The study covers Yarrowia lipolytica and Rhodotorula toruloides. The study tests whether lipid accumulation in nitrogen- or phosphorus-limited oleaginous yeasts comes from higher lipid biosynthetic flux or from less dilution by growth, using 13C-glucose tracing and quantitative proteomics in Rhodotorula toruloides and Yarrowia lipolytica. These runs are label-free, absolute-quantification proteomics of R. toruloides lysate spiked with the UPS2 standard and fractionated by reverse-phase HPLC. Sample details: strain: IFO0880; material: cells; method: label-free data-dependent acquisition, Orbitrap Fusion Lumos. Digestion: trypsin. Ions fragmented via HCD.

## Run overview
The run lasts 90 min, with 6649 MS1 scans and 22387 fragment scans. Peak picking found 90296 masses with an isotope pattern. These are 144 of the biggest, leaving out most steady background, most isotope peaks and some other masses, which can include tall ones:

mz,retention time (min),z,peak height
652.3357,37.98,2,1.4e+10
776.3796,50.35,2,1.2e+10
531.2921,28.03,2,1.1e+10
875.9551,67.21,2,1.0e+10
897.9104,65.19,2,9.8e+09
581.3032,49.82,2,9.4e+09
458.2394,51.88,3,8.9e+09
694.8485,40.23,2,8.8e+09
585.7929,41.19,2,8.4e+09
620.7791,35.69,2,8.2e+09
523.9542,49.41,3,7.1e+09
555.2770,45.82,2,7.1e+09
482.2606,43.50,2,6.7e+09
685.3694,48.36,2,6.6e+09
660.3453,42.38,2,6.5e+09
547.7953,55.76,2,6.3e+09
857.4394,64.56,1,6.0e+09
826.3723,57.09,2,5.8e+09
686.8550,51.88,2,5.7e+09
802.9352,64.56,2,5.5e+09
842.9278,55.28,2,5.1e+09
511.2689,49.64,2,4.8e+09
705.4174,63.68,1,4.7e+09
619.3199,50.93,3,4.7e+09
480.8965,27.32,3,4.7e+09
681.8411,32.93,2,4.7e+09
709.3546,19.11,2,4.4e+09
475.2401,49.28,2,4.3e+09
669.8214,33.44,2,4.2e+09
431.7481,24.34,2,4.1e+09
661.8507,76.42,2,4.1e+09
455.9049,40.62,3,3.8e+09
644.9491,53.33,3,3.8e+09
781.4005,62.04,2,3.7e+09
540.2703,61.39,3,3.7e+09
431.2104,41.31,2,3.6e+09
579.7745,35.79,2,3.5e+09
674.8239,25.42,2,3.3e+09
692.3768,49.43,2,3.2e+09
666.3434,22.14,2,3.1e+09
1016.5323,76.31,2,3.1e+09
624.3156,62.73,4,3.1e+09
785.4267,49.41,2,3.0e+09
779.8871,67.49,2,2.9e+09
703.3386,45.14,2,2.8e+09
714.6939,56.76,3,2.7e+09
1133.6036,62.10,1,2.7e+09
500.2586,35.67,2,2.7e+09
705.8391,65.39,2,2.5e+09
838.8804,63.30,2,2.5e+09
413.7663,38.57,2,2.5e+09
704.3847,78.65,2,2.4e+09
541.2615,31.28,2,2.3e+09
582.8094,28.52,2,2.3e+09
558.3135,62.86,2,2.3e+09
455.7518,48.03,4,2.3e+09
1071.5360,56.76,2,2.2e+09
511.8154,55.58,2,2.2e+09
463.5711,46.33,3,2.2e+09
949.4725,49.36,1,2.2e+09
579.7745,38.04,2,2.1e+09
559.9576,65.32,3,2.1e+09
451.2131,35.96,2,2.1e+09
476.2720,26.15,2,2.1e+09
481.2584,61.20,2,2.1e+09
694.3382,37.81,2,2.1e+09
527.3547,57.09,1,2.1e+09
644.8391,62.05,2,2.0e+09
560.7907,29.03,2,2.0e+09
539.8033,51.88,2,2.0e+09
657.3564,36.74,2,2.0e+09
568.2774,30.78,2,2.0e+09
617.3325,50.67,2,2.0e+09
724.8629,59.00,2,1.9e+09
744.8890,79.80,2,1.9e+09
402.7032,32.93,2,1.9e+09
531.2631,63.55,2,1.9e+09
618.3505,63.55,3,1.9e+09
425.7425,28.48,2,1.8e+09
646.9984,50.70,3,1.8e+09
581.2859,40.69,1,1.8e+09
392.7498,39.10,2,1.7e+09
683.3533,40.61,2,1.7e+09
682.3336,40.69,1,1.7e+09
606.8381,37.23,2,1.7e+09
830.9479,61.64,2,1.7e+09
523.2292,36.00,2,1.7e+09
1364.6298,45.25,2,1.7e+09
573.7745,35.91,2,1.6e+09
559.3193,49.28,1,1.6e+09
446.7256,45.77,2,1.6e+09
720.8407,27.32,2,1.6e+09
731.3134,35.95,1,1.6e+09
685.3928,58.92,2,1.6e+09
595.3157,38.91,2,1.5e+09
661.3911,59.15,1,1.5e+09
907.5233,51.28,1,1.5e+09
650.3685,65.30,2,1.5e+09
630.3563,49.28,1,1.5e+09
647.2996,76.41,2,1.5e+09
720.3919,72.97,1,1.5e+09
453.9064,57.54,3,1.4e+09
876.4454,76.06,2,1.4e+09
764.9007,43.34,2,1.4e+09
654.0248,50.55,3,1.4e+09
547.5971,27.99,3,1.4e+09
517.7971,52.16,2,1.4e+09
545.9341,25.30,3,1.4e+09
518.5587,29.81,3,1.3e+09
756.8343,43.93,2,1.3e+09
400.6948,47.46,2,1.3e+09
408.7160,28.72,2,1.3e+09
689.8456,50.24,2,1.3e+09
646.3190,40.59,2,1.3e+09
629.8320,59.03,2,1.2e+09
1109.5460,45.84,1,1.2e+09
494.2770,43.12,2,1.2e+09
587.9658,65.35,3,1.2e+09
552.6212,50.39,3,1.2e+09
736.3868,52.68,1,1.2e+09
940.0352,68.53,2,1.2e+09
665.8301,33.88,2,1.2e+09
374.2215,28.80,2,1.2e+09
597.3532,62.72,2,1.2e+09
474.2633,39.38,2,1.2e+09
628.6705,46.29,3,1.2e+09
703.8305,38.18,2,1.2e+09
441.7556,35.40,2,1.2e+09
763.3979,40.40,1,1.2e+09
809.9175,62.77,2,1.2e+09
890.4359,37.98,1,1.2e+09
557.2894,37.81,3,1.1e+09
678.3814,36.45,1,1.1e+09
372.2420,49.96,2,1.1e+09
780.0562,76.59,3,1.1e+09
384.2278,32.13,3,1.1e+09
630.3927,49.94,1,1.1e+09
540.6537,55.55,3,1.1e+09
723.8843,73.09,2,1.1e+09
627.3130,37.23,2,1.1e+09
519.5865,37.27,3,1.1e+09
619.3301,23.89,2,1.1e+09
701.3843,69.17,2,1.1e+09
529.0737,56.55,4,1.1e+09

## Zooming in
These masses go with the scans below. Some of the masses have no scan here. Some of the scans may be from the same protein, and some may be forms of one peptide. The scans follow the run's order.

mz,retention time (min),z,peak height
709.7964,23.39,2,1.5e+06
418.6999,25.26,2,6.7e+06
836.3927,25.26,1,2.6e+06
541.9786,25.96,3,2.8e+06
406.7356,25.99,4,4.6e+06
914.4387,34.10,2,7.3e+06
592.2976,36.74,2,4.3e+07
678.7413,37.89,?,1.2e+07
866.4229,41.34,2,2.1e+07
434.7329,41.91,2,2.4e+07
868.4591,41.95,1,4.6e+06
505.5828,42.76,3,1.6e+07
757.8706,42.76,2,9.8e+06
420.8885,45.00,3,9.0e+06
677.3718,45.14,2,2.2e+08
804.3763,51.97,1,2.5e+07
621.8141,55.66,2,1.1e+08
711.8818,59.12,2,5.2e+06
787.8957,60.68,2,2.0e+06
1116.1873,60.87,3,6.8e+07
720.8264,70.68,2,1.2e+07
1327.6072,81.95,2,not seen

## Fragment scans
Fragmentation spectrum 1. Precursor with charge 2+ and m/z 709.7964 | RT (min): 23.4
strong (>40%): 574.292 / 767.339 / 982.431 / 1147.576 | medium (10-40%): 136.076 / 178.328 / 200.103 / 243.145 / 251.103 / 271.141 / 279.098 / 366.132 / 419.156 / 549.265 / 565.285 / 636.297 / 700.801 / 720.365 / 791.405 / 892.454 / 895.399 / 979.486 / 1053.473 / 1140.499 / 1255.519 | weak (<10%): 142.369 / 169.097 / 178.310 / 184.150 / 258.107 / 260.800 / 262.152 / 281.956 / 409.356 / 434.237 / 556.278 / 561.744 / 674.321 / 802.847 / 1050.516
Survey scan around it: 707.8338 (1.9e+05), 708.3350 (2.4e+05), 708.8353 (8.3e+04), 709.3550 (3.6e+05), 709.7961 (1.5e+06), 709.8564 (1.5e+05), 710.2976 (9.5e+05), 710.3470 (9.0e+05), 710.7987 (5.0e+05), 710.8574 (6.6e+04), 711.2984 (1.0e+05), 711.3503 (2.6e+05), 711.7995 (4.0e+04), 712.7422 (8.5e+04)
Fragment ions:
| m/z | ion |
|---|---|
| 262.152 | y2 +SR |
| 434.237 | y4 +AT |
| 549.265 | y5 +D |
| 636.297 | y6 +S |
| 767.339 | y7 +M |
| 895.399 | y8 +Q |
| 982.431 | y9 +S |
| 1053.473 | y10 +A |
| 1140.499 | y11 +S |
| 1255.519 | y12 +D |
| 279.098 | b2 +YD |
| 366.132 | b3 +S |
| 561.744 | y11-H2O(2+) |
| 419.156 | b4-H2O |
| 251.103 | a2 |
| 136.076 | imm(Y) |
Leading candidate: YDSASQMSDATSR (prob. 99%)
From: FGENESH: predicted gene_6.347 protein (FGENESH: predicted gene_6.347, A0A0K3CCT2)

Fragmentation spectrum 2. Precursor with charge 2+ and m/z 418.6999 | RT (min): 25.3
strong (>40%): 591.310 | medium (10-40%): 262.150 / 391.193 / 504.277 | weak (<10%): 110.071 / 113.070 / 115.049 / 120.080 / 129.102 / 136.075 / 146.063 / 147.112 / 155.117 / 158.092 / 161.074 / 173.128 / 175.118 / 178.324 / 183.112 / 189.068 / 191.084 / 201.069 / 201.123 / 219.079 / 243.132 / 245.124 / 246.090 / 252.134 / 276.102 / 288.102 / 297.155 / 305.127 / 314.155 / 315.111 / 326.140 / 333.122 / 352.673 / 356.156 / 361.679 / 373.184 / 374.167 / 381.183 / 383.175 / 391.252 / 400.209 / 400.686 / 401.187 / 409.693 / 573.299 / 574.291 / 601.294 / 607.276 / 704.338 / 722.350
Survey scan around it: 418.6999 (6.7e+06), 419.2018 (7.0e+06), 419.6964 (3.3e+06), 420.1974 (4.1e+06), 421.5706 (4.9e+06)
Fragment ions:
| m/z | ion |
|---|---|
| 175.118 | y1 +R |
| 262.150 | y2 +S |
| 391.193 | y3 +E |
| 504.277 | y4 +L |
| 591.310 | y5 +S |
| 722.350 | y6 +M |
| 361.679 | y6(2+) |
| 115.049 | b2 +GG |
| 246.090 | b3 +M |
| 333.122 | b4 +S |
| 158.092 | y1-NH3 |
| 245.124 | y2-NH3 |
| 373.184 | y3-H2O |
| 374.167 | y3-NH3 |
| 573.299 | y5-H2O |
| 704.338 | y6-H2O |
| 352.673 | y6-H2O(2+) |
| 381.183 | y7-H2O(2+) |
| 315.111 | b4-H2O |
| 305.127 | a4 |
| 409.693 | precursor-H2O(2+) |
| 161.074 | internal GM-CO |
| 173.128 | internal SL-CO |
| 183.112 | internal SL-H2O |
| 189.068 | internal GM |
| 191.084 | internal MS-CO |
| 201.069 | internal MS-H2O |
| 201.123 | internal SL |
| 219.079 | internal MS |
| 243.132 | internal LE |
| 276.102 | internal GMS |
Leading candidate: GGMSLESR (prob. 90%); or GGMSIESR (prob. 5%)
The sequence fits with Ile and with Leu.
From: FGENESH: predicted gene_5.20 protein (FGENESH: predicted gene_5.20, A0A0K3CA34)

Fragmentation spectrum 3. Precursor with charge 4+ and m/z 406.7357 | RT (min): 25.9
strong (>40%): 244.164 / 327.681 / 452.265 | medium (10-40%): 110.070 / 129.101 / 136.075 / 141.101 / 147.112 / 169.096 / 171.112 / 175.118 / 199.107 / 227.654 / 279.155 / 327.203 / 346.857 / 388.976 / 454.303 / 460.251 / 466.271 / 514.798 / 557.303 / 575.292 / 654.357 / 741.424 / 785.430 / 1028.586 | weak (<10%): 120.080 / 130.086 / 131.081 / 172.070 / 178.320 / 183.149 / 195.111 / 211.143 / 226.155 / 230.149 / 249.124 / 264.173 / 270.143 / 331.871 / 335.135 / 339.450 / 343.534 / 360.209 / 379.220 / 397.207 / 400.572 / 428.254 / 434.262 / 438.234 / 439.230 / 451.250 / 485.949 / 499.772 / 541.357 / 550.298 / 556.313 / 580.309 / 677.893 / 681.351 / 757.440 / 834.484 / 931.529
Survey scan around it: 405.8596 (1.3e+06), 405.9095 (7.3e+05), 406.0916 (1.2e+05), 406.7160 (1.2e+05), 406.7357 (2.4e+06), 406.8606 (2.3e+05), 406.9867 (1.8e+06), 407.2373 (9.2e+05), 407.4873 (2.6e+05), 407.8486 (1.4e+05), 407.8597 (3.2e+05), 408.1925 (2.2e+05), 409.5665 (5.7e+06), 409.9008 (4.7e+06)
Fragment ions:
| m/z | ion |
|---|---|
| 147.112 | y1 +K |
| 244.164 | y2 +P |
| 454.303 | y4 +PI |
| 227.654 | y4(2+) |
| 834.484 | y8 |
| 931.529 | y9 +P |
| 466.271 | y9(2+) |
| 1028.586 | y10 +P |
| 514.798 | y10(2+) |
| 343.534 | y10(3+) |
| 677.893 | y13(2+) +PTK |
| 452.265 | y13(3+) |
| 339.450 | y13(4+) |
| 485.949 | y14(3+) +T |
| 388.976 | y15(4+) +P |
| 169.096 | b2 +AP |
| 270.143 | b3 +T |
| 129.101 | y1-H2O |
| 130.086 | y1-NH3 |
| 226.155 | y2-H2O |
| 141.101 | a2 |
| 327.203 | internal PTK |
| 397.207 | internal PTPT |
| 438.234 | internal PPATA |
| 575.292 | internal PPATAH |
| 110.070 | imm(H) |
Leading candidate: APTPTKPPATAHPIPK (prob. 98%)
From: BY PROTMAP: gi|342321017|gb|EGU12955.1| Proteophosphoglycan ppg4 [Rhodotorula glutinis ATCC 204091] (FGENESH: predicted gene_5.505, A0A0K3CBH1)

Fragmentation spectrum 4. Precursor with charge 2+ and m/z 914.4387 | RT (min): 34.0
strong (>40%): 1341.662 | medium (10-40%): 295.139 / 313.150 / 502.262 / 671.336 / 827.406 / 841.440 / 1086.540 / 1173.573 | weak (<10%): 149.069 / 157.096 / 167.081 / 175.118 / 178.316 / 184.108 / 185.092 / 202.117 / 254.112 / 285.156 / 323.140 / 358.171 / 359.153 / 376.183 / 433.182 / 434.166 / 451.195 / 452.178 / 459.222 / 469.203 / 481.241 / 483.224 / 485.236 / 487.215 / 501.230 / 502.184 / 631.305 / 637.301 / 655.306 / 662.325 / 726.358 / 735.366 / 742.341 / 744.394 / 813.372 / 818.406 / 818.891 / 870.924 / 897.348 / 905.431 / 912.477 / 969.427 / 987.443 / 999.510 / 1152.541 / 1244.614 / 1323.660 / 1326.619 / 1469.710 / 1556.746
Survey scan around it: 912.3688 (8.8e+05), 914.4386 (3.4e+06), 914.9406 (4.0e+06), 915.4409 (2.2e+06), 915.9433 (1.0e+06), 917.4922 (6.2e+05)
Fragment ions:
| m/z | ion |
|---|---|
| 175.118 | y1 +R |
| 502.262 | y4 +PTE |
| 631.305 | y5 +E |
| 744.394 | y6 +L |
| 841.440 | y7 +P |
| 912.477 | y8 +A |
| 999.510 | y9 +S |
| 1086.540 | y10 +S |
| 1173.573 | y11 +S |
| 1244.614 | y12 +A |
| 1341.662 | y13 +P |
| 671.336 | y13(2+) |
| 1469.710 | y14 +Q |
| 735.366 | y14(2+) |
| 1556.746 | y15 +S |
| 827.406 | y16(2+) +P |
| 870.924 | y17(2+) +S |
| 359.153 | b4 |
| 487.215 | b5 +Q |
| 655.306 | b7 +PA |
| 742.341 | b8 +S |
| 987.443 | b11 +SSA |
| 1326.619 | b14 +PLE |
| 485.236 | y4-NH3 |
| 1323.660 | y13-H2O |
| 662.325 | y13-H2O(2+) |
| 726.358 | y14-H2O(2+) |
| 818.406 | y16-H2O(2+) |
| 818.891 | y16-NH3(2+) |
| 254.112 | b3-H2O |
| 469.203 | b5-H2O |
| 637.301 | b7-H2O |
| 969.427 | b11-H2O |
| 459.222 | a5 |
| 905.431 | precursor-H2O(2+) |
| 157.096 | internal SP-CO |
| 167.081 | internal SP-H2O |
| 185.092 | internal SP |
| 295.139 | internal PSQ-H2O |
| 313.150 | internal PSQ |
| 481.241 | internal PSQPA |
| 501.230 | internal PASSSA |
Leading candidate: SSPSQPASSSAPLEPTER (prob. 99%)
From: FGENESH: predicted gene_6.347 protein (FGENESH: predicted gene_6.347, A0A0K3CCT2)

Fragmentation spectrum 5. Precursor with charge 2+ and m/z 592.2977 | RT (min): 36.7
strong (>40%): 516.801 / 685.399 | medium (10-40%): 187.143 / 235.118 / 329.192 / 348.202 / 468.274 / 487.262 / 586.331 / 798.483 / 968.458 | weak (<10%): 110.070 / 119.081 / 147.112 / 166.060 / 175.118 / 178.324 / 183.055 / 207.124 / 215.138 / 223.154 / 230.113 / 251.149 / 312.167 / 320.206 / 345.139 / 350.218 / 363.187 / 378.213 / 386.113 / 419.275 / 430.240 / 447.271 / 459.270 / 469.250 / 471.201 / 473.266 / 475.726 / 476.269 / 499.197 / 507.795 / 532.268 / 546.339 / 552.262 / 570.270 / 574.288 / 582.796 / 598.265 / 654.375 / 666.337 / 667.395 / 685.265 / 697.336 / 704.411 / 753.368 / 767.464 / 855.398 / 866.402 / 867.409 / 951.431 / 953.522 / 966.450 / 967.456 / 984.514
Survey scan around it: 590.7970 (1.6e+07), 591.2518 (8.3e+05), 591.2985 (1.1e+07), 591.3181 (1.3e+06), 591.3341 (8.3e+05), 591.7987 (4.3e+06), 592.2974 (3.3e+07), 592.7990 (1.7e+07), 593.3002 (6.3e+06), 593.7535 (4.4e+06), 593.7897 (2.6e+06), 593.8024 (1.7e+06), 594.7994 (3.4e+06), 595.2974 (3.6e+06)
Fragment ions:
| m/z | ion |
|---|---|
| 175.118 | y1 +R |
| 329.192 | y3 +PG |
| 430.240 | y4 +T |
| 487.262 | y5 +G |
| 586.331 | y6 +V |
| 685.399 | y7 +V |
| 798.483 | y8 +I |
| 468.274 | y9(2+) +H |
| 516.801 | y10(2+) +P |
| 386.113 | b3 +C[Trioxidation]PH |
| 499.197 | b4 +I |
| 598.265 | b5 +V |
| 697.336 | b6 +V |
| 855.398 | b8 +GT |
| 312.167 | y3-NH3 |
| 469.250 | y5-H2O |
| 459.270 | y9-H2O(2+) |
| 507.795 | y10-H2O(2+) |
| 471.201 | a4 |
| 570.270 | a5 |
| 207.124 | internal PH-CO |
| 223.154 | internal HI-CO |
| 235.118 | internal PH |
| 251.149 | internal HI |
| 348.202 | internal PHI |
| 350.218 | internal HIV |
| 447.271 | internal PHIV |
| 546.339 | internal PHIVV |
| 110.070 | imm(H) |
Leading candidate: C[Trioxidation]PHIVVGTPGR (prob. 90%)
From: ATP-dependent RNA helicase SUB2 (RHTO0S_05e02608g, A0A061B046)

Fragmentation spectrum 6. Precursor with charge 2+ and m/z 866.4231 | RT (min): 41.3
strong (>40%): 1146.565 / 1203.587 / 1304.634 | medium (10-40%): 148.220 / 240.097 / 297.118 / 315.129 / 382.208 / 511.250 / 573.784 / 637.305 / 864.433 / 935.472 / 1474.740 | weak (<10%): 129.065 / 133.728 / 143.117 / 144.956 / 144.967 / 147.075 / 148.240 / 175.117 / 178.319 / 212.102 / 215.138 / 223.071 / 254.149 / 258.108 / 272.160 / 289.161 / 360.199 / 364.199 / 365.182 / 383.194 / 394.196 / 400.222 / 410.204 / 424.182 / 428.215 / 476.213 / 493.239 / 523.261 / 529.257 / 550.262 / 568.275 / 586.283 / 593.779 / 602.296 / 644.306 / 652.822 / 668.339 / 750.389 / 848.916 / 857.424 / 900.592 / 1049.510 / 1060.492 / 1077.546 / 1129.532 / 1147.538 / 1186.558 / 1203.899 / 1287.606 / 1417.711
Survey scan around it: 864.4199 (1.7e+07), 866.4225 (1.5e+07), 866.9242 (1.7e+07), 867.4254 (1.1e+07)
Fragment ions:
| m/z | ion |
|---|---|
| 175.117 | y1 +R |
| 289.161 | y2 +N |
| 360.199 | y3 +A |
| 523.261 | y4 +Y |
| 637.305 | y5 +N |
| 750.389 | y6 +I |
| 864.433 | y7 +N |
| 935.472 | y8 +A |
| 1049.510 | y9 +N |
| 1146.565 | y10 +P |
| 573.784 | y10(2+) |
| 1203.587 | y11 +G |
| 602.296 | y11(2+) |
| 1304.634 | y12 +T |
| 652.822 | y12(2+) |
| 1417.711 | y13 +I |
| 1474.740 | y14 +G |
| 258.108 | b2 +EQ |
| 315.129 | b3 +G |
| 428.215 | b4 +I |
| 529.257 | b5 +T |
| 586.283 | b6 +G |
| 1129.532 | y10-NH3 |
| 1186.558 | y11-NH3 |
| 593.779 | y11-NH3(2+) |
| 1287.606 | y12-NH3 |
| 644.306 | y12-NH3(2+) |
| 240.097 | b2-H2O |
| 297.118 | b3-H2O |
| 410.204 | b4-H2O |
| 511.250 | b5-H2O |
| 568.275 | b6-H2O |
| 400.222 | a4 |
| 857.424 | precursor-H2O(2+) |
| 212.102 | internal PN |
| 215.138 | internal IT |
| 254.149 | internal GIT-H2O |
| 272.160 | internal GIT |
Leading candidate: EQGITGPNANINYANR (prob. 99%)
From: RHTO0S10e05842g1_1 (RHTO0S_10e05842g, A0A061BBA9)

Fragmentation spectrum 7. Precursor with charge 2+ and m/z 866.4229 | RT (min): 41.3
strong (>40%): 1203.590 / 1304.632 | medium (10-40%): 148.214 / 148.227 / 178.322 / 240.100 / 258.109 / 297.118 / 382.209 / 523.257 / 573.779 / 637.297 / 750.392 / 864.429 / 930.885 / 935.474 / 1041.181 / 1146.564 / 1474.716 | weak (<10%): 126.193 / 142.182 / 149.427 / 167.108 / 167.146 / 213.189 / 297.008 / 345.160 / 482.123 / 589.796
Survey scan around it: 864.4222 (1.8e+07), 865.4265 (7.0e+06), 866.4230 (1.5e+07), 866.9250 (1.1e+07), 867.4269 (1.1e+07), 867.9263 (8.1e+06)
Same precursor as scan 6 and at about the same time. The peaks in common include scan 6's y6, y7, y8, y10, y10(2+), y11, y12 and y14.
Fragment ions:
| m/z | ion |
|---|---|
| 523.257 | y4 |
| 637.297 | y5 +N |
| 750.392 | y6 +I |
| 864.429 | y7 +N |
| 935.474 | y8 +A |
| 1146.564 | y10 +PN |
| 573.779 | y10(2+) |
| 1203.590 | y11 +G |
| 1304.632 | y12 +T |
| 1474.716 | y14 +GI |
| 258.109 | b2 +EQ |
| 240.100 | b2-H2O |
| 297.118 | b3-H2O |
Leading candidate: EQGITGPNANINYANR (prob. 99%)
From: RHTO0S10e05842g1_1 (RHTO0S_10e05842g, A0A061BBA9)

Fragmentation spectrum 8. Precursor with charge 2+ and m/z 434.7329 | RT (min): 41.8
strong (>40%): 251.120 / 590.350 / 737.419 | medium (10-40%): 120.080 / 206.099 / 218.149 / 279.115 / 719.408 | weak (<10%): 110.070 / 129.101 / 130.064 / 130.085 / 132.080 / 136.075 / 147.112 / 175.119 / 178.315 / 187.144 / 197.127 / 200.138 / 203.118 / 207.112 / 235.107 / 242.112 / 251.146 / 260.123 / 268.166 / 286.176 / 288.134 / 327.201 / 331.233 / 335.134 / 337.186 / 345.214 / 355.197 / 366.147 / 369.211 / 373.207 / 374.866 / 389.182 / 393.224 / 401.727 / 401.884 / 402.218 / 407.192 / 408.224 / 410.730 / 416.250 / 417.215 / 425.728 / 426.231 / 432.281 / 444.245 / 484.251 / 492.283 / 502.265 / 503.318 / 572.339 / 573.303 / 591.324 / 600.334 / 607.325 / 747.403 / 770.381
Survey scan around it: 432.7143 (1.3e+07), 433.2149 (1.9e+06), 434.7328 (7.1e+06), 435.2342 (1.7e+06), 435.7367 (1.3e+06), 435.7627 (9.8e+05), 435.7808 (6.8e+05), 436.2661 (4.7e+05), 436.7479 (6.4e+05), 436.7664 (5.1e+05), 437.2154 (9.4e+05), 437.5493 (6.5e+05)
Fragment ions:
| m/z | ion |
|---|---|
| 147.112 | y1 +K |
| 218.149 | y2 +A |
| 331.233 | y3 +L |
| 432.281 | y4 +T |
| 503.318 | y5 +A |
| 590.350 | y6 +S |
| 737.419 | y7 +F |
| 369.211 | y7(2+) |
| 279.115 | b2 +MF |
| 366.147 | b3 +S |
| 129.101 | y1-H2O |
| 130.085 | y1-NH3 |
| 200.138 | y2-H2O |
| 572.339 | y6-H2O |
| 719.408 | y7-H2O |
| 251.120 | a2 |
| 425.728 | precursor-H2O(2+) |
| 207.112 | internal FS-CO |
| 235.107 | internal FS |
| 242.112 | internal SAT-H2O |
| 260.123 | internal SAT |
| 268.166 | internal ATL-H2O |
| 286.176 | internal ATL |
| 373.207 | internal SATL |
| 407.192 | internal FSAT |
| 120.080 | imm(F) |
Leading candidate: MFSATLAK (prob. 99%)
From: ATP-dependent RNA helicase SUB2 (RHTO0S_05e02608g, A0A061B046)

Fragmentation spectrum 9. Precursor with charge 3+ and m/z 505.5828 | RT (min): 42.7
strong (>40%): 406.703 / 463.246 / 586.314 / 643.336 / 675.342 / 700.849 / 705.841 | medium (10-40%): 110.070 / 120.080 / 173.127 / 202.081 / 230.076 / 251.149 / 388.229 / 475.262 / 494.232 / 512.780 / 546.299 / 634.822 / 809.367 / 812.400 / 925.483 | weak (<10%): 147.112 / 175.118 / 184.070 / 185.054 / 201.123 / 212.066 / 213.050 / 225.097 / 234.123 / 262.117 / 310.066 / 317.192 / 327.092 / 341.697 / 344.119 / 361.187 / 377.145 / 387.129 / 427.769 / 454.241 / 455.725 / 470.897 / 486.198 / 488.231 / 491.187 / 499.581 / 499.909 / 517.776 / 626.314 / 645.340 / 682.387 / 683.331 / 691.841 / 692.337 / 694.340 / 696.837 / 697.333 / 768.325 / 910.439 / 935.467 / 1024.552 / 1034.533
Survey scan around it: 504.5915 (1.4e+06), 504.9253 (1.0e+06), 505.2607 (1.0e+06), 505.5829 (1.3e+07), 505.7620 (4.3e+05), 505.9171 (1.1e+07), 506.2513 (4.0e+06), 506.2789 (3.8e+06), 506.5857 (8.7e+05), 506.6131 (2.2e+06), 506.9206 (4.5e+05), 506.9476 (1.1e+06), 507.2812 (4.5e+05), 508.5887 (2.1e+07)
Fragment ions:
| m/z | ion |
|---|---|
| 175.118 | y1 +R |
| 317.192 | y3 +AA |
| 388.229 | y4 +A |
| 475.262 | y5 +S |
| 546.299 | y6 +A |
| 675.342 | y7 +E |
| 812.400 | y8 +H |
| 406.703 | y8(2+) |
| 925.483 | y9 +L |
| 463.246 | y9(2+) |
| 1024.552 | y10 +V |
| 512.780 | y10(2+) |
| 586.314 | y11(2+) +F |
| 643.336 | y12(2+) +N |
| 700.849 | y13(2+) +D |
| 230.076 | b2 +ND |
| 344.119 | b3 +N |
| 491.187 | b4 +F |
| 454.241 | y9-H2O(2+) |
| 634.822 | y12-NH3(2+) |
| 691.841 | y13-H2O(2+) |
| 692.337 | y13-NH3(2+) |
| 212.066 | b2-H2O |
| 213.050 | b2-NH3 |
| 327.092 | b3-NH3 |
| 202.081 | a2 |
| 499.581 | precursor-H2O(3+) |
| 499.909 | precursor-NH3(3+) |
| 234.123 | internal NF-CO |
| 251.149 | internal LH |
| 262.117 | internal NF |
| 361.187 | internal NFV |
| 377.145 | internal DNF |
| 110.070 | imm(H) |
| 120.080 | imm(F) |
Leading candidate: NDNFVLHEASAAAR (prob. 99%)
From: BY PROTMAP: gi|472583398|gb|EMS21041.1| biotin-[acetyl-CoA-carboxylase] ligase [Rhodosporidium toruloides NP11] gi|647401696|emb|CDR48051.1| RHTO0S16e00188g1_1 [Rhodosporidium toruloides] (FGENESH: predicted gene_9.114, A0A0K3CJR9)

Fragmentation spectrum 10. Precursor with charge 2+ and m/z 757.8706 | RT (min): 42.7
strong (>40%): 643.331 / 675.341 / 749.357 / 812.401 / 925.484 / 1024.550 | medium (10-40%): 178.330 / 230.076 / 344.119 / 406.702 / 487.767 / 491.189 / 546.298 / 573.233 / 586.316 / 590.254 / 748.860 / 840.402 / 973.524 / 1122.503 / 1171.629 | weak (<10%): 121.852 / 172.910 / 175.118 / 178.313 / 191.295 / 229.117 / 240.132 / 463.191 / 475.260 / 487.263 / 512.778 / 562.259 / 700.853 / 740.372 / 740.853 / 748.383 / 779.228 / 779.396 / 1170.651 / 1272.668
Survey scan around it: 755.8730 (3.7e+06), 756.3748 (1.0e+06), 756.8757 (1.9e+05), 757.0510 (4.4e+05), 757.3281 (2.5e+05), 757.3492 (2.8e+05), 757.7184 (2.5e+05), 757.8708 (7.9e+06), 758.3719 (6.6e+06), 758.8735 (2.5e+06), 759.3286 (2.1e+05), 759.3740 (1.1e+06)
Same neutral mass as scan 9, in a different charge state and at about the same time. The peaks in common include scan 9's y8, y8(2+), y9, y10, y10(2+), y11(2+), y12(2+) and y13(2+).
Fragment ions:
| m/z | ion |
|---|---|
| 175.118 | y1 +R |
| 475.260 | y5 |
| 546.298 | y6 +A |
| 675.341 | y7 +E |
| 812.401 | y8 +H |
| 406.702 | y8(2+) |
| 925.484 | y9 +L |
| 1024.550 | y10 +V |
| 512.778 | y10(2+) |
| 1171.629 | y11 +F |
| 586.316 | y11(2+) |
| 643.331 | y12(2+) +N |
| 700.853 | y13(2+) +D |
| 230.076 | b2 +ND |
| 344.119 | b3 +N |
| 491.189 | b4 +F |
| 590.254 | b5 +V |
| 840.402 | b7 +LH |
| 573.233 | b5-NH3 |
| 463.191 | a4 |
| 562.259 | a5 |
| 748.860 | precursor-H2O(2+) |
| 749.357 | precursor-NH3(2+) |
Leading candidate: NDNFVLHEASAAAR (prob. 99%)
From: BY PROTMAP: gi|472583398|gb|EMS21041.1| biotin-[acetyl-CoA-carboxylase] ligase [Rhodosporidium toruloides NP11] gi|647401696|emb|CDR48051.1| RHTO0S16e00188g1_1 [Rhodosporidium toruloides] (FGENESH: predicted gene_9.114, A0A0K3CJR9)

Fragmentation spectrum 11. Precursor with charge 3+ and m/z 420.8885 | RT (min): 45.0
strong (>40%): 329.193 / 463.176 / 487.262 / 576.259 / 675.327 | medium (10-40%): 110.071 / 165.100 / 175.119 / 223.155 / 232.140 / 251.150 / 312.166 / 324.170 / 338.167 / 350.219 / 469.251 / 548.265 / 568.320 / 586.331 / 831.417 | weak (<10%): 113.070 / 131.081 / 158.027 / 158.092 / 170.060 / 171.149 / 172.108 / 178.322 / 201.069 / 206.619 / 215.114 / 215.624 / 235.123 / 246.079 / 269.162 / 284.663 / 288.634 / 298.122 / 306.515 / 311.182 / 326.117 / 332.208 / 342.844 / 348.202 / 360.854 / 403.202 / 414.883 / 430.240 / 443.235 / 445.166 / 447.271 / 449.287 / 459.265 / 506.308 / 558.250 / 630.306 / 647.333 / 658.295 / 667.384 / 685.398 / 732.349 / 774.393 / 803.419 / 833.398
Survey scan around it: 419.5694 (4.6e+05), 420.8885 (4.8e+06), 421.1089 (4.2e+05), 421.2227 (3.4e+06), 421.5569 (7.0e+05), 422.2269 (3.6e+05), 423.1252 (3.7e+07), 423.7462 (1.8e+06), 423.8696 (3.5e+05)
Relative to scan 5, the neutral mass is about 77.06 Da heavier. Shared peaks include scan 5's y1, y3, y4, y5, y6 and y7. Shifted by that mass: scan 5's b3 to 463.176, b4 to 576.259, b5 to 675.327, b6 to 774.393.
Fragment ions:
| m/z | ion |
|---|---|
| 175.119 | y1 +R |
| 232.140 | y2 +G |
| 329.193 | y3 +P |
| 165.100 | y3(2+) |
| 430.240 | y4 +T |
| 215.624 | y4(2+) |
| 487.262 | y5 +G |
| 586.331 | y6 +V |
| 685.398 | y7 +V |
| 326.117 | b2 +C[Nethylmaleimide]P |
| 463.176 | b3 +H |
| 576.259 | b4 +I |
| 288.634 | b4(2+) |
| 675.327 | b5 +V |
| 338.167 | b5(2+) |
| 774.393 | b6 +V |
| 831.417 | b7 +G |
| 158.092 | y1-NH3 |
| 215.114 | y2-NH3 |
| 311.182 | y3-H2O |
| 312.166 | y3-NH3 |
| 206.619 | y4-H2O(2+) |
| 469.251 | y5-H2O |
| 568.320 | y6-H2O |
| 284.663 | y6-H2O(2+) |
| 667.384 | y7-H2O |
| 459.265 | y9-H2O(2+) |
| 445.166 | b3-H2O |
| 558.250 | b4-H2O |
| 201.069 | a1 |
| 298.122 | a2 |
| 548.265 | a4 |
| 647.333 | a5 |
| 803.419 | a7 |
| 414.883 | precursor-H2O(3+) |
| 223.155 | internal HI-CO |
| 251.150 | internal HI |
| 348.202 | internal PHI |
| 350.219 | internal HIV |
| 447.271 | internal PHIV |
| 449.287 | internal HIVV |
| 110.071 | imm(H) |
Leading candidate: C[Nethylmaleimide]PHIVVGTPGR (prob. 99%)
From: ATP-dependent RNA helicase SUB2 (RHTO0S_05e02608g, A0A061B046)

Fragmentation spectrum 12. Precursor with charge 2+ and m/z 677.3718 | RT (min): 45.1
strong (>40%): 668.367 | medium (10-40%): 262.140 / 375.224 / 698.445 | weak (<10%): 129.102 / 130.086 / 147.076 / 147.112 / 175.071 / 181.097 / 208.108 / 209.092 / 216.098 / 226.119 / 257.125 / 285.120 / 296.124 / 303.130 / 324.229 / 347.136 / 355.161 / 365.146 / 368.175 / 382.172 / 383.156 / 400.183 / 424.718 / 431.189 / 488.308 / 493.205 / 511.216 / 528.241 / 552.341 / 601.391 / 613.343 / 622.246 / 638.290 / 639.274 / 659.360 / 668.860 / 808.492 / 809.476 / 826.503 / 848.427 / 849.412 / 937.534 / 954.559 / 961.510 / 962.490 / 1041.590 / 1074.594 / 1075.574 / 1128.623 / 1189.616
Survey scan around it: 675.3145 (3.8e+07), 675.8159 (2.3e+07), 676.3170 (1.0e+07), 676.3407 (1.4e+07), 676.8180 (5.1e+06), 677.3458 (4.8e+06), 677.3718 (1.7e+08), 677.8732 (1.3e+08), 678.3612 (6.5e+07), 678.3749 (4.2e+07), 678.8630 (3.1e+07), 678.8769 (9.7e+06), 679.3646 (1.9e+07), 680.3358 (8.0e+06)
Fragment ions:
| m/z | ion |
|---|---|
| 147.112 | y1 +K |
| 262.140 | y2 +D |
| 375.224 | y3 +L |
| 488.308 | y4 +L |
| 601.391 | y5 +L |
| 698.445 | y6 +P |
| 826.503 | y7 +Q |
| 954.559 | y8 +Q |
| 1041.590 | y9 +S |
| 1128.623 | y10 +S |
| 613.343 | y11(2+) +P |
| 226.119 | b2 +QP |
| 400.183 | b4 +SS |
| 528.241 | b5 +Q |
| 129.102 | y1-H2O |
| 130.086 | y1-NH3 |
| 808.492 | y7-H2O |
| 809.476 | y7-NH3 |
| 937.534 | y8-NH3 |
| 208.108 | b2-H2O |
| 209.092 | b2-NH3 |
| 296.124 | b3-NH3 |
| 382.172 | b4-H2O |
| 383.156 | b4-NH3 |
| 511.216 | b5-NH3 |
| 638.290 | b6-H2O |
| 639.274 | b6-NH3 |
| 848.427 | b8-H2O |
| 849.412 | b8-NH3 |
| 961.510 | b9-H2O |
| 962.490 | b9-NH3 |
| 1074.594 | b10-H2O |
| 1075.574 | b10-NH3 |
| 1189.616 | b11-H2O |
| 668.367 | precursor-H2O(2+) |
| 668.860 | precursor-NH3(2+) |
| 147.076 | internal SS-CO |
| 175.071 | internal SS |
| 216.098 | internal SQ |
| 257.125 | internal QQ |
| 285.120 | internal SSQ-H2O |
| 303.130 | internal SSQ |
| 324.229 | internal PLL |
| 431.189 | internal SSQQ |
| 552.341 | internal PLLLD |
Leading candidate: QPSSQQPLLLDK (prob. 99%)
From: BY PROTMAP: gi|647394383|emb|CDR35612.1| RHTO0S01e03246g1_1 [Rhodosporidium toruloides] (FGENESH: predicted gene_10.214, A0A0K3CQN2)

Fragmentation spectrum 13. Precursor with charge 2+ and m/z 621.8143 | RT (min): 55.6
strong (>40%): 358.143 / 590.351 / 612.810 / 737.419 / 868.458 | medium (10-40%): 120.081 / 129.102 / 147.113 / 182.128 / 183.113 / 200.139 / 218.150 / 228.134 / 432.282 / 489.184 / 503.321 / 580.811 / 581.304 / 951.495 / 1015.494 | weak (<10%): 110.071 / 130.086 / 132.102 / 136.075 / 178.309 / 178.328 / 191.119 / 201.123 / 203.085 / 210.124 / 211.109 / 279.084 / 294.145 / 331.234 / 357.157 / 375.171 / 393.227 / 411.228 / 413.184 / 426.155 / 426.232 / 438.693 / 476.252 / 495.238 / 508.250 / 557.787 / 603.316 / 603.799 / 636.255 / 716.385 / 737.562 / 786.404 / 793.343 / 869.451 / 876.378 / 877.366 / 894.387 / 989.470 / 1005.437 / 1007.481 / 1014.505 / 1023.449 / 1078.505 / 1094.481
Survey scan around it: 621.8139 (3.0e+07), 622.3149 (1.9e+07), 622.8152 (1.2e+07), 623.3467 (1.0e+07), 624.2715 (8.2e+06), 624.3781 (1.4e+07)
Against scan 8, the neutral mass is about 374.16 Da heavier. Recurring here: that scan's y1, y2, y3, y4, y5, y6 and y7.
Fragment ions:
| m/z | ion |
|---|---|
| 147.113 | y1 +K |
| 218.150 | y2 +A |
| 331.234 | y3 +L |
| 432.282 | y4 +T |
| 503.321 | y5 +A |
| 590.351 | y6 +S |
| 737.419 | y7 +F |
| 868.458 | y8 +M |
| 1015.494 | y9 +M[Oxidation] |
| 508.250 | y9(2+) |
| 557.787 | y10(2+) +V |
| 228.134 | b2 +QV |
| 375.171 | b3 +M[Oxidation] |
| 129.102 | y1-H2O |
| 130.086 | y1-NH3 |
| 201.123 | y2-NH3 |
| 951.495 | y9-CH4SO |
| 476.252 | y9-CH4SO(2+) |
| 210.124 | b2-H2O |
| 211.109 | b2-NH3 |
| 357.157 | b3-H2O |
| 358.143 | b3-NH3 |
| 489.184 | b4-NH3 |
| 636.255 | b5-NH3 |
| 793.343 | b7-H2O |
| 894.387 | b8-H2O |
| 1078.505 | b10-H2O |
| 200.139 | a2 |
| 612.810 | precursor-H2O(2+) |
| 279.084 | internal M[Oxidation]M |
| 120.081 | imm(F) |
Leading candidate: QVM[Oxidation]MFSATLAK (prob. 99%)
From: ATP-dependent RNA helicase SUB2 (RHTO0S_05e02608g, A0A061B046)

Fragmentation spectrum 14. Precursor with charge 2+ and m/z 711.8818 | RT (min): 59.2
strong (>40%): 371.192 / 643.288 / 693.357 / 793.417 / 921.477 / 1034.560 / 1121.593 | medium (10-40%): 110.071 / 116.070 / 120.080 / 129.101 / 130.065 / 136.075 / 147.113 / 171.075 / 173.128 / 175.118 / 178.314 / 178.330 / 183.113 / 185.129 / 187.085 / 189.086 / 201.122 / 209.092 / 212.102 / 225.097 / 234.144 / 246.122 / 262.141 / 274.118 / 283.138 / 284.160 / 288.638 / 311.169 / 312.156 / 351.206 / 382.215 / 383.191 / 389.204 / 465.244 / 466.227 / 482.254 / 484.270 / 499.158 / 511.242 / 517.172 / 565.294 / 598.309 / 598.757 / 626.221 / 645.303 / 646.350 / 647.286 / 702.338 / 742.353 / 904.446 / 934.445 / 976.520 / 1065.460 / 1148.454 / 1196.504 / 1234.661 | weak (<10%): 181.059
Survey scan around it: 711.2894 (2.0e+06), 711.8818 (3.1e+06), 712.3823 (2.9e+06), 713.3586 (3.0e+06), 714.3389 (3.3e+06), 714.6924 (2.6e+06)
Fragment ions:
| m/z | ion |
|---|---|
| 147.113 | y1 +K |
| 234.144 | y2 +S |
| 646.350 | y6 |
| 793.417 | y7 +F |
| 921.477 | y8 +Q |
| 1034.560 | y9 +I |
| 1121.593 | y10 +S |
| 189.086 | b2 +ST |
| 389.204 | b4 +LS |
| 129.101 | y1-H2O |
| 904.446 | y8-NH3 |
| 171.075 | b2-H2O |
| 284.160 | b3-H2O |
| 371.192 | b4-H2O |
| 484.270 | b5-H2O |
| 120.080 | imm(F) |
Leading candidate: STLSIQFQNGLSK (prob. 99%)
From: BY PROTMAP: gi|342321599|gb|EGU13532.1| Proteophosphoglycan ppg4 [Rhodotorula glutinis ATCC 204091] (FGENESH: predicted gene_8.132, A0A0K3CMN0)

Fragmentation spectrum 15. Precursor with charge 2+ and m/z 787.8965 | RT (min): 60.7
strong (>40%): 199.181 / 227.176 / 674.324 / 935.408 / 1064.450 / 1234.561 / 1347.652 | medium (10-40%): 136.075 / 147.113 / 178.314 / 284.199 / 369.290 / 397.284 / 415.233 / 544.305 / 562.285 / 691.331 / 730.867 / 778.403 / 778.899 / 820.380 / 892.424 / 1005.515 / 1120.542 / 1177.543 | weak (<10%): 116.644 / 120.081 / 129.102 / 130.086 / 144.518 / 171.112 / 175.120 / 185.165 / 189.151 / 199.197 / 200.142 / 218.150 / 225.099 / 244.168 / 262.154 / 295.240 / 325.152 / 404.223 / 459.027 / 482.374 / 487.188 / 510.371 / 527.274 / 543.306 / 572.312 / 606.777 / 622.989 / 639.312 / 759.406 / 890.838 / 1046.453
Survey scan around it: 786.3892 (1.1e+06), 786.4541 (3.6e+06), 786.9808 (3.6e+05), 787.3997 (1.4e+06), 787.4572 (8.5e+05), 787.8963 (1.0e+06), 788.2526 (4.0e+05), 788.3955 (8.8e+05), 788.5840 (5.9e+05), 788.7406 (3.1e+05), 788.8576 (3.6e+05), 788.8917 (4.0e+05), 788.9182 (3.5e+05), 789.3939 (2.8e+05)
Fragment ions:
| m/z | ion |
|---|---|
| 147.113 | y1 +K |
| 218.150 | y2 +A |
| 404.223 | y4 +DA |
| 562.285 | y6 +SA |
| 691.331 | y7 +E |
| 820.380 | y8 +E |
| 935.408 | y9 +D |
| 1064.450 | y10 +E |
| 1177.543 | y11 +L |
| 1234.561 | y12 +G |
| 1347.652 | y13 +L |
| 674.324 | y13(2+) |
| 730.867 | y14(2+) +L |
| 227.176 | b2 +IL |
| 397.284 | b4 +LG |
| 510.371 | b5 +L |
| 129.102 | y1-H2O |
| 130.086 | y1-NH3 |
| 200.142 | y2-H2O |
| 1046.453 | y10-H2O |
| 199.181 | a2 |
| 369.290 | a4 |
| 482.374 | a5 |
| 778.403 | precursor-H2O(2+) |
| 778.899 | precursor-NH3(2+) |
| 284.199 | internal LLG |
Leading candidate: ILLGLEDEESADAAK with an M+1 precursor (prob. 90%)
From: FGENESH: predicted gene_5.20 protein (FGENESH: predicted gene_5.20, A0A0K3CA34)

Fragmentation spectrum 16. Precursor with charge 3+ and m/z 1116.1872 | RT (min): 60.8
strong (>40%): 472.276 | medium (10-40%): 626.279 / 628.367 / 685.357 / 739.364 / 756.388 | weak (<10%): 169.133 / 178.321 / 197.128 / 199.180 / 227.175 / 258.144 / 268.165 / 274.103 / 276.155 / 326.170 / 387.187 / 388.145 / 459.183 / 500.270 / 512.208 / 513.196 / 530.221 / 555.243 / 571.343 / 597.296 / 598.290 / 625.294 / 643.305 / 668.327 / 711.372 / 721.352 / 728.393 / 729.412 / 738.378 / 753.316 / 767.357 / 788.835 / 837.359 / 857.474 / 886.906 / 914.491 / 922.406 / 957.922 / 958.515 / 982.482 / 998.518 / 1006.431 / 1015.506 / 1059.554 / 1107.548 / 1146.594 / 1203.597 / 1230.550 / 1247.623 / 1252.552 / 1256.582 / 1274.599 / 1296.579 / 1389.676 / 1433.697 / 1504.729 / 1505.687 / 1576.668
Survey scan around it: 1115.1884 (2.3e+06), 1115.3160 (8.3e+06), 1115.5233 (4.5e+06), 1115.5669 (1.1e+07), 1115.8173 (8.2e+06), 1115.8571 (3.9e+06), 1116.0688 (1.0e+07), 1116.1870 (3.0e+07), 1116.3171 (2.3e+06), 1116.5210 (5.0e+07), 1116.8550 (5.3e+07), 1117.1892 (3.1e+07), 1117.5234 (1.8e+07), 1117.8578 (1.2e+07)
Fragment ions: none made
Leading candidate: not identified

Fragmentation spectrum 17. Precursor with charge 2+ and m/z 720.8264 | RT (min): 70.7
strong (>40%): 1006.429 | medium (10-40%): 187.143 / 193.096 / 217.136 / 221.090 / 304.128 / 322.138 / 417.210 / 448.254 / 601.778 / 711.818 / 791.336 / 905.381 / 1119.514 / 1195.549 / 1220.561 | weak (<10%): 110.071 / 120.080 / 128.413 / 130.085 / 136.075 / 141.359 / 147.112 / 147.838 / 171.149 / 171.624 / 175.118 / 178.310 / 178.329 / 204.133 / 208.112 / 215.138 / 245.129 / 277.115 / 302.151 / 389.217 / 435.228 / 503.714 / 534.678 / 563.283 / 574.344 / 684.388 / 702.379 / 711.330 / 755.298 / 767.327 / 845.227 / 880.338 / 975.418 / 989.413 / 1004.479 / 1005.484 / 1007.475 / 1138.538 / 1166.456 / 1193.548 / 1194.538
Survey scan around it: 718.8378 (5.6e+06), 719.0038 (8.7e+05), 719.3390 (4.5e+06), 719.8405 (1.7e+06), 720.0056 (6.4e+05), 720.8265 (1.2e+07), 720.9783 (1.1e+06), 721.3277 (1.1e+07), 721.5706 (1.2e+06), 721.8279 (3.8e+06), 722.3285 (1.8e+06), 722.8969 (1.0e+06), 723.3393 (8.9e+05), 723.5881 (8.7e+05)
Fragment ions:
| m/z | ion |
|---|---|
| 147.112 | y1 +K |
| 204.133 | y2 +G |
| 448.254 | y4 +PF |
| 563.283 | y5 +D |
| 791.336 | y6 +C[Nethylmaleimide] |
| 905.381 | y7 +N |
| 1006.429 | y8 +T |
| 503.714 | y8(2+) |
| 1119.514 | y9 +I |
| 1220.561 | y10 +T |
| 221.090 | b2 +GY |
| 322.138 | b3 +T |
| 435.228 | b4 +I |
| 130.085 | y1-NH3 |
| 989.413 | y8-NH3 |
| 601.778 | y10-H2O(2+) |
| 304.128 | b3-H2O |
| 417.210 | b4-H2O |
| 193.096 | a2 |
| 711.818 | precursor-H2O(2+) |
| 187.143 | internal TI-CO |
| 215.138 | internal TI |
| 245.129 | internal PF |
| 302.151 | internal PFG |
| 120.080 | imm(F) |
| 136.075 | imm(Y) |
Leading candidate: GYTITNC[Nethylmaleimide]DPFGK (prob. 99%)
From: Autophagy-related protein 18 (Rt10032_c09g4064, A0A511KI58)

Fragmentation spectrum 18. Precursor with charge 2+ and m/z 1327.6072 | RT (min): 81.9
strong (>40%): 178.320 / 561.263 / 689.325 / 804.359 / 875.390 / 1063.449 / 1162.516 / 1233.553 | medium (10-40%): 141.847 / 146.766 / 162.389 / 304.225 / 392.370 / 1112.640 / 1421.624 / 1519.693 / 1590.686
Fragment ions:
| m/z | ion |
|---|---|
| 561.263 | y5 |
| 689.325 | y7 +GA |
| 875.390 | y9 +AD |
| 1063.449 | y11 +GM |
| 1162.516 | y12 +V |
| 1233.553 | y13 +A |
Leading candidate: SDITSFVNEAATNAAVGMADGAGPMEK (prob. 90%)
From: BY PROTMAP: gi|647394383|emb|CDR35612.1| RHTO0S01e03246g1_1 [Rhodosporidium toruloides] (FGENESH: predicted gene_10.214, A0A0K3CQN2)

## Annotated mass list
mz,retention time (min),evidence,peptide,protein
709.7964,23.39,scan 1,YDSASQMSDATSR,FGENESH: predicted gene_6.347 protein (A0A0K3CCT2)
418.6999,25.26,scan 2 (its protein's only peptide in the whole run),GGMSLESR,FGENESH: predicted gene_5.20 protein (A0A0K3CA34) (rests on one peptide)
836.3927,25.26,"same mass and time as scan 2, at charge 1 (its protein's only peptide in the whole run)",GGMSLESR,FGENESH: predicted gene_5.20 protein (A0A0K3CA34) (rests on one peptide)
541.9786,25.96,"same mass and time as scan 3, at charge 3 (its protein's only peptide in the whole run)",APTPTKPPATAHPIPK,BY PROTMAP: gi|342321017|gb|EGU12955.1| Proteophosphoglycan ppg4 [Rhodotorula glutinis ATCC 204091] (A0A0K3CBH1) (rests on one peptide)
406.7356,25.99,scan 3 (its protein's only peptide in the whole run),APTPTKPPATAHPIPK,BY PROTMAP: gi|342321017|gb|EGU12955.1| Proteophosphoglycan ppg4 [Rhodotorula glutinis ATCC 204091] (A0A0K3CBH1) (rests on one peptide)
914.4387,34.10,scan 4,SSPSQPASSSAPLEPTER,FGENESH: predicted gene_6.347 protein (A0A0K3CCT2)
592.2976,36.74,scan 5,C[Trioxidation]PHIVVGTPGR,ATP-dependent RNA helicase SUB2 (A0A061B046)
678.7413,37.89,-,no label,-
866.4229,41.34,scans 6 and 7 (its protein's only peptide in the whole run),EQGITGPNANINYANR,RHTO0S10e05842g1_1 (A0A061BBA9) (rests on one peptide)
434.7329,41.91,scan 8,MFSATLAK,ATP-dependent RNA helicase SUB2 (A0A061B046)
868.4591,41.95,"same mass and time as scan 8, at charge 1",MFSATLAK,ATP-dependent RNA helicase SUB2 (A0A061B046)
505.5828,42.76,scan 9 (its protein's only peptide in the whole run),NDNFVLHEASAAAR,BY PROTMAP: gi|472583398|gb|EMS21041.1| biotin-[acetyl-CoA-carboxylase] ligase [Rhodosporidium toruloides NP11] gi|647401696|emb|CDR48051.1| RHTO0S16e00188g1_1 [Rhodosporidium toruloides] (A0A0K3CJR9) (rests on one peptide)
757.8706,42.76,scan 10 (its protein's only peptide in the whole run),NDNFVLHEASAAAR,BY PROTMAP: gi|472583398|gb|EMS21041.1| biotin-[acetyl-CoA-carboxylase] ligase [Rhodosporidium toruloides NP11] gi|647401696|emb|CDR48051.1| RHTO0S16e00188g1_1 [Rhodosporidium toruloides] (A0A0K3CJR9) (rests on one peptide)
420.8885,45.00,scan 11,C[Nethylmaleimide]PHIVVGTPGR,ATP-dependent RNA helicase SUB2 (A0A061B046)
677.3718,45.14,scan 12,QPSSQQPLLLDK,BY PROTMAP: gi|647394383|emb|CDR35612.1| RHTO0S01e03246g1_1 [Rhodosporidium toruloides] (A0A0K3CQN2)
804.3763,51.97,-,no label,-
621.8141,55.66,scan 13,QVM[Oxidation]MFSATLAK,ATP-dependent RNA helicase SUB2 (A0A061B046)
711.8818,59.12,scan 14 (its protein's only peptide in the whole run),STLSIQFQNGLSK,BY PROTMAP: gi|342321599|gb|EGU13532.1| Proteophosphoglycan ppg4 [Rhodotorula glutinis ATCC 204091] (A0A0K3CMN0) (rests on one peptide)
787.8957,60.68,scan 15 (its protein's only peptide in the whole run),ILLGLEDEESADAAK with an M+1 precursor,FGENESH: predicted gene_5.20 protein (A0A0K3CA34) (rests on one peptide)
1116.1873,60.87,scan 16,no label,-
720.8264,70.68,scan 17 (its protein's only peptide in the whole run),GYTITNC[Nethylmaleimide]DPFGK,Autophagy-related protein 18 (A0A511KI58) (rests on one peptide)
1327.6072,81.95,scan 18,SDITSFVNEAATNAAVGMADGAGPMEK,BY PROTMAP: gi|647394383|emb|CDR35612.1| RHTO0S01e03246g1_1 [Rhodosporidium toruloides] (A0A0K3CQN2)

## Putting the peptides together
- Scans 1 and 4: 2 peptides of FGENESH: predicted gene_6.347 protein (FGENESH: predicted gene_6.347, A0A0K3CCT2). These scans cover residues 9-26 and 1493-1505 of its 1510 residues.
- Scans 2 and 15: 2 peptides of FGENESH: predicted gene_5.20 protein (FGENESH: predicted gene_5.20, A0A0K3CA34). These scans cover residues 892-914 of its 934 residues.
- Scans 5, 8, 11 and 13: 3 peptides of ATP-dependent RNA helicase SUB2 (RHTO0S_05e02608g, A0A061B046). These scans cover residues 180-190 and 238-248 of its 441 residues.
- Scans 12 and 18: 2 peptides of BY PROTMAP: gi|647394383|emb|CDR35612.1| RHTO0S01e03246g1_1 [Rhodosporidium toruloides] (FGENESH: predicted gene_10.214, A0A0K3CQN2). These scans cover residues 522-560 of its 593 residues.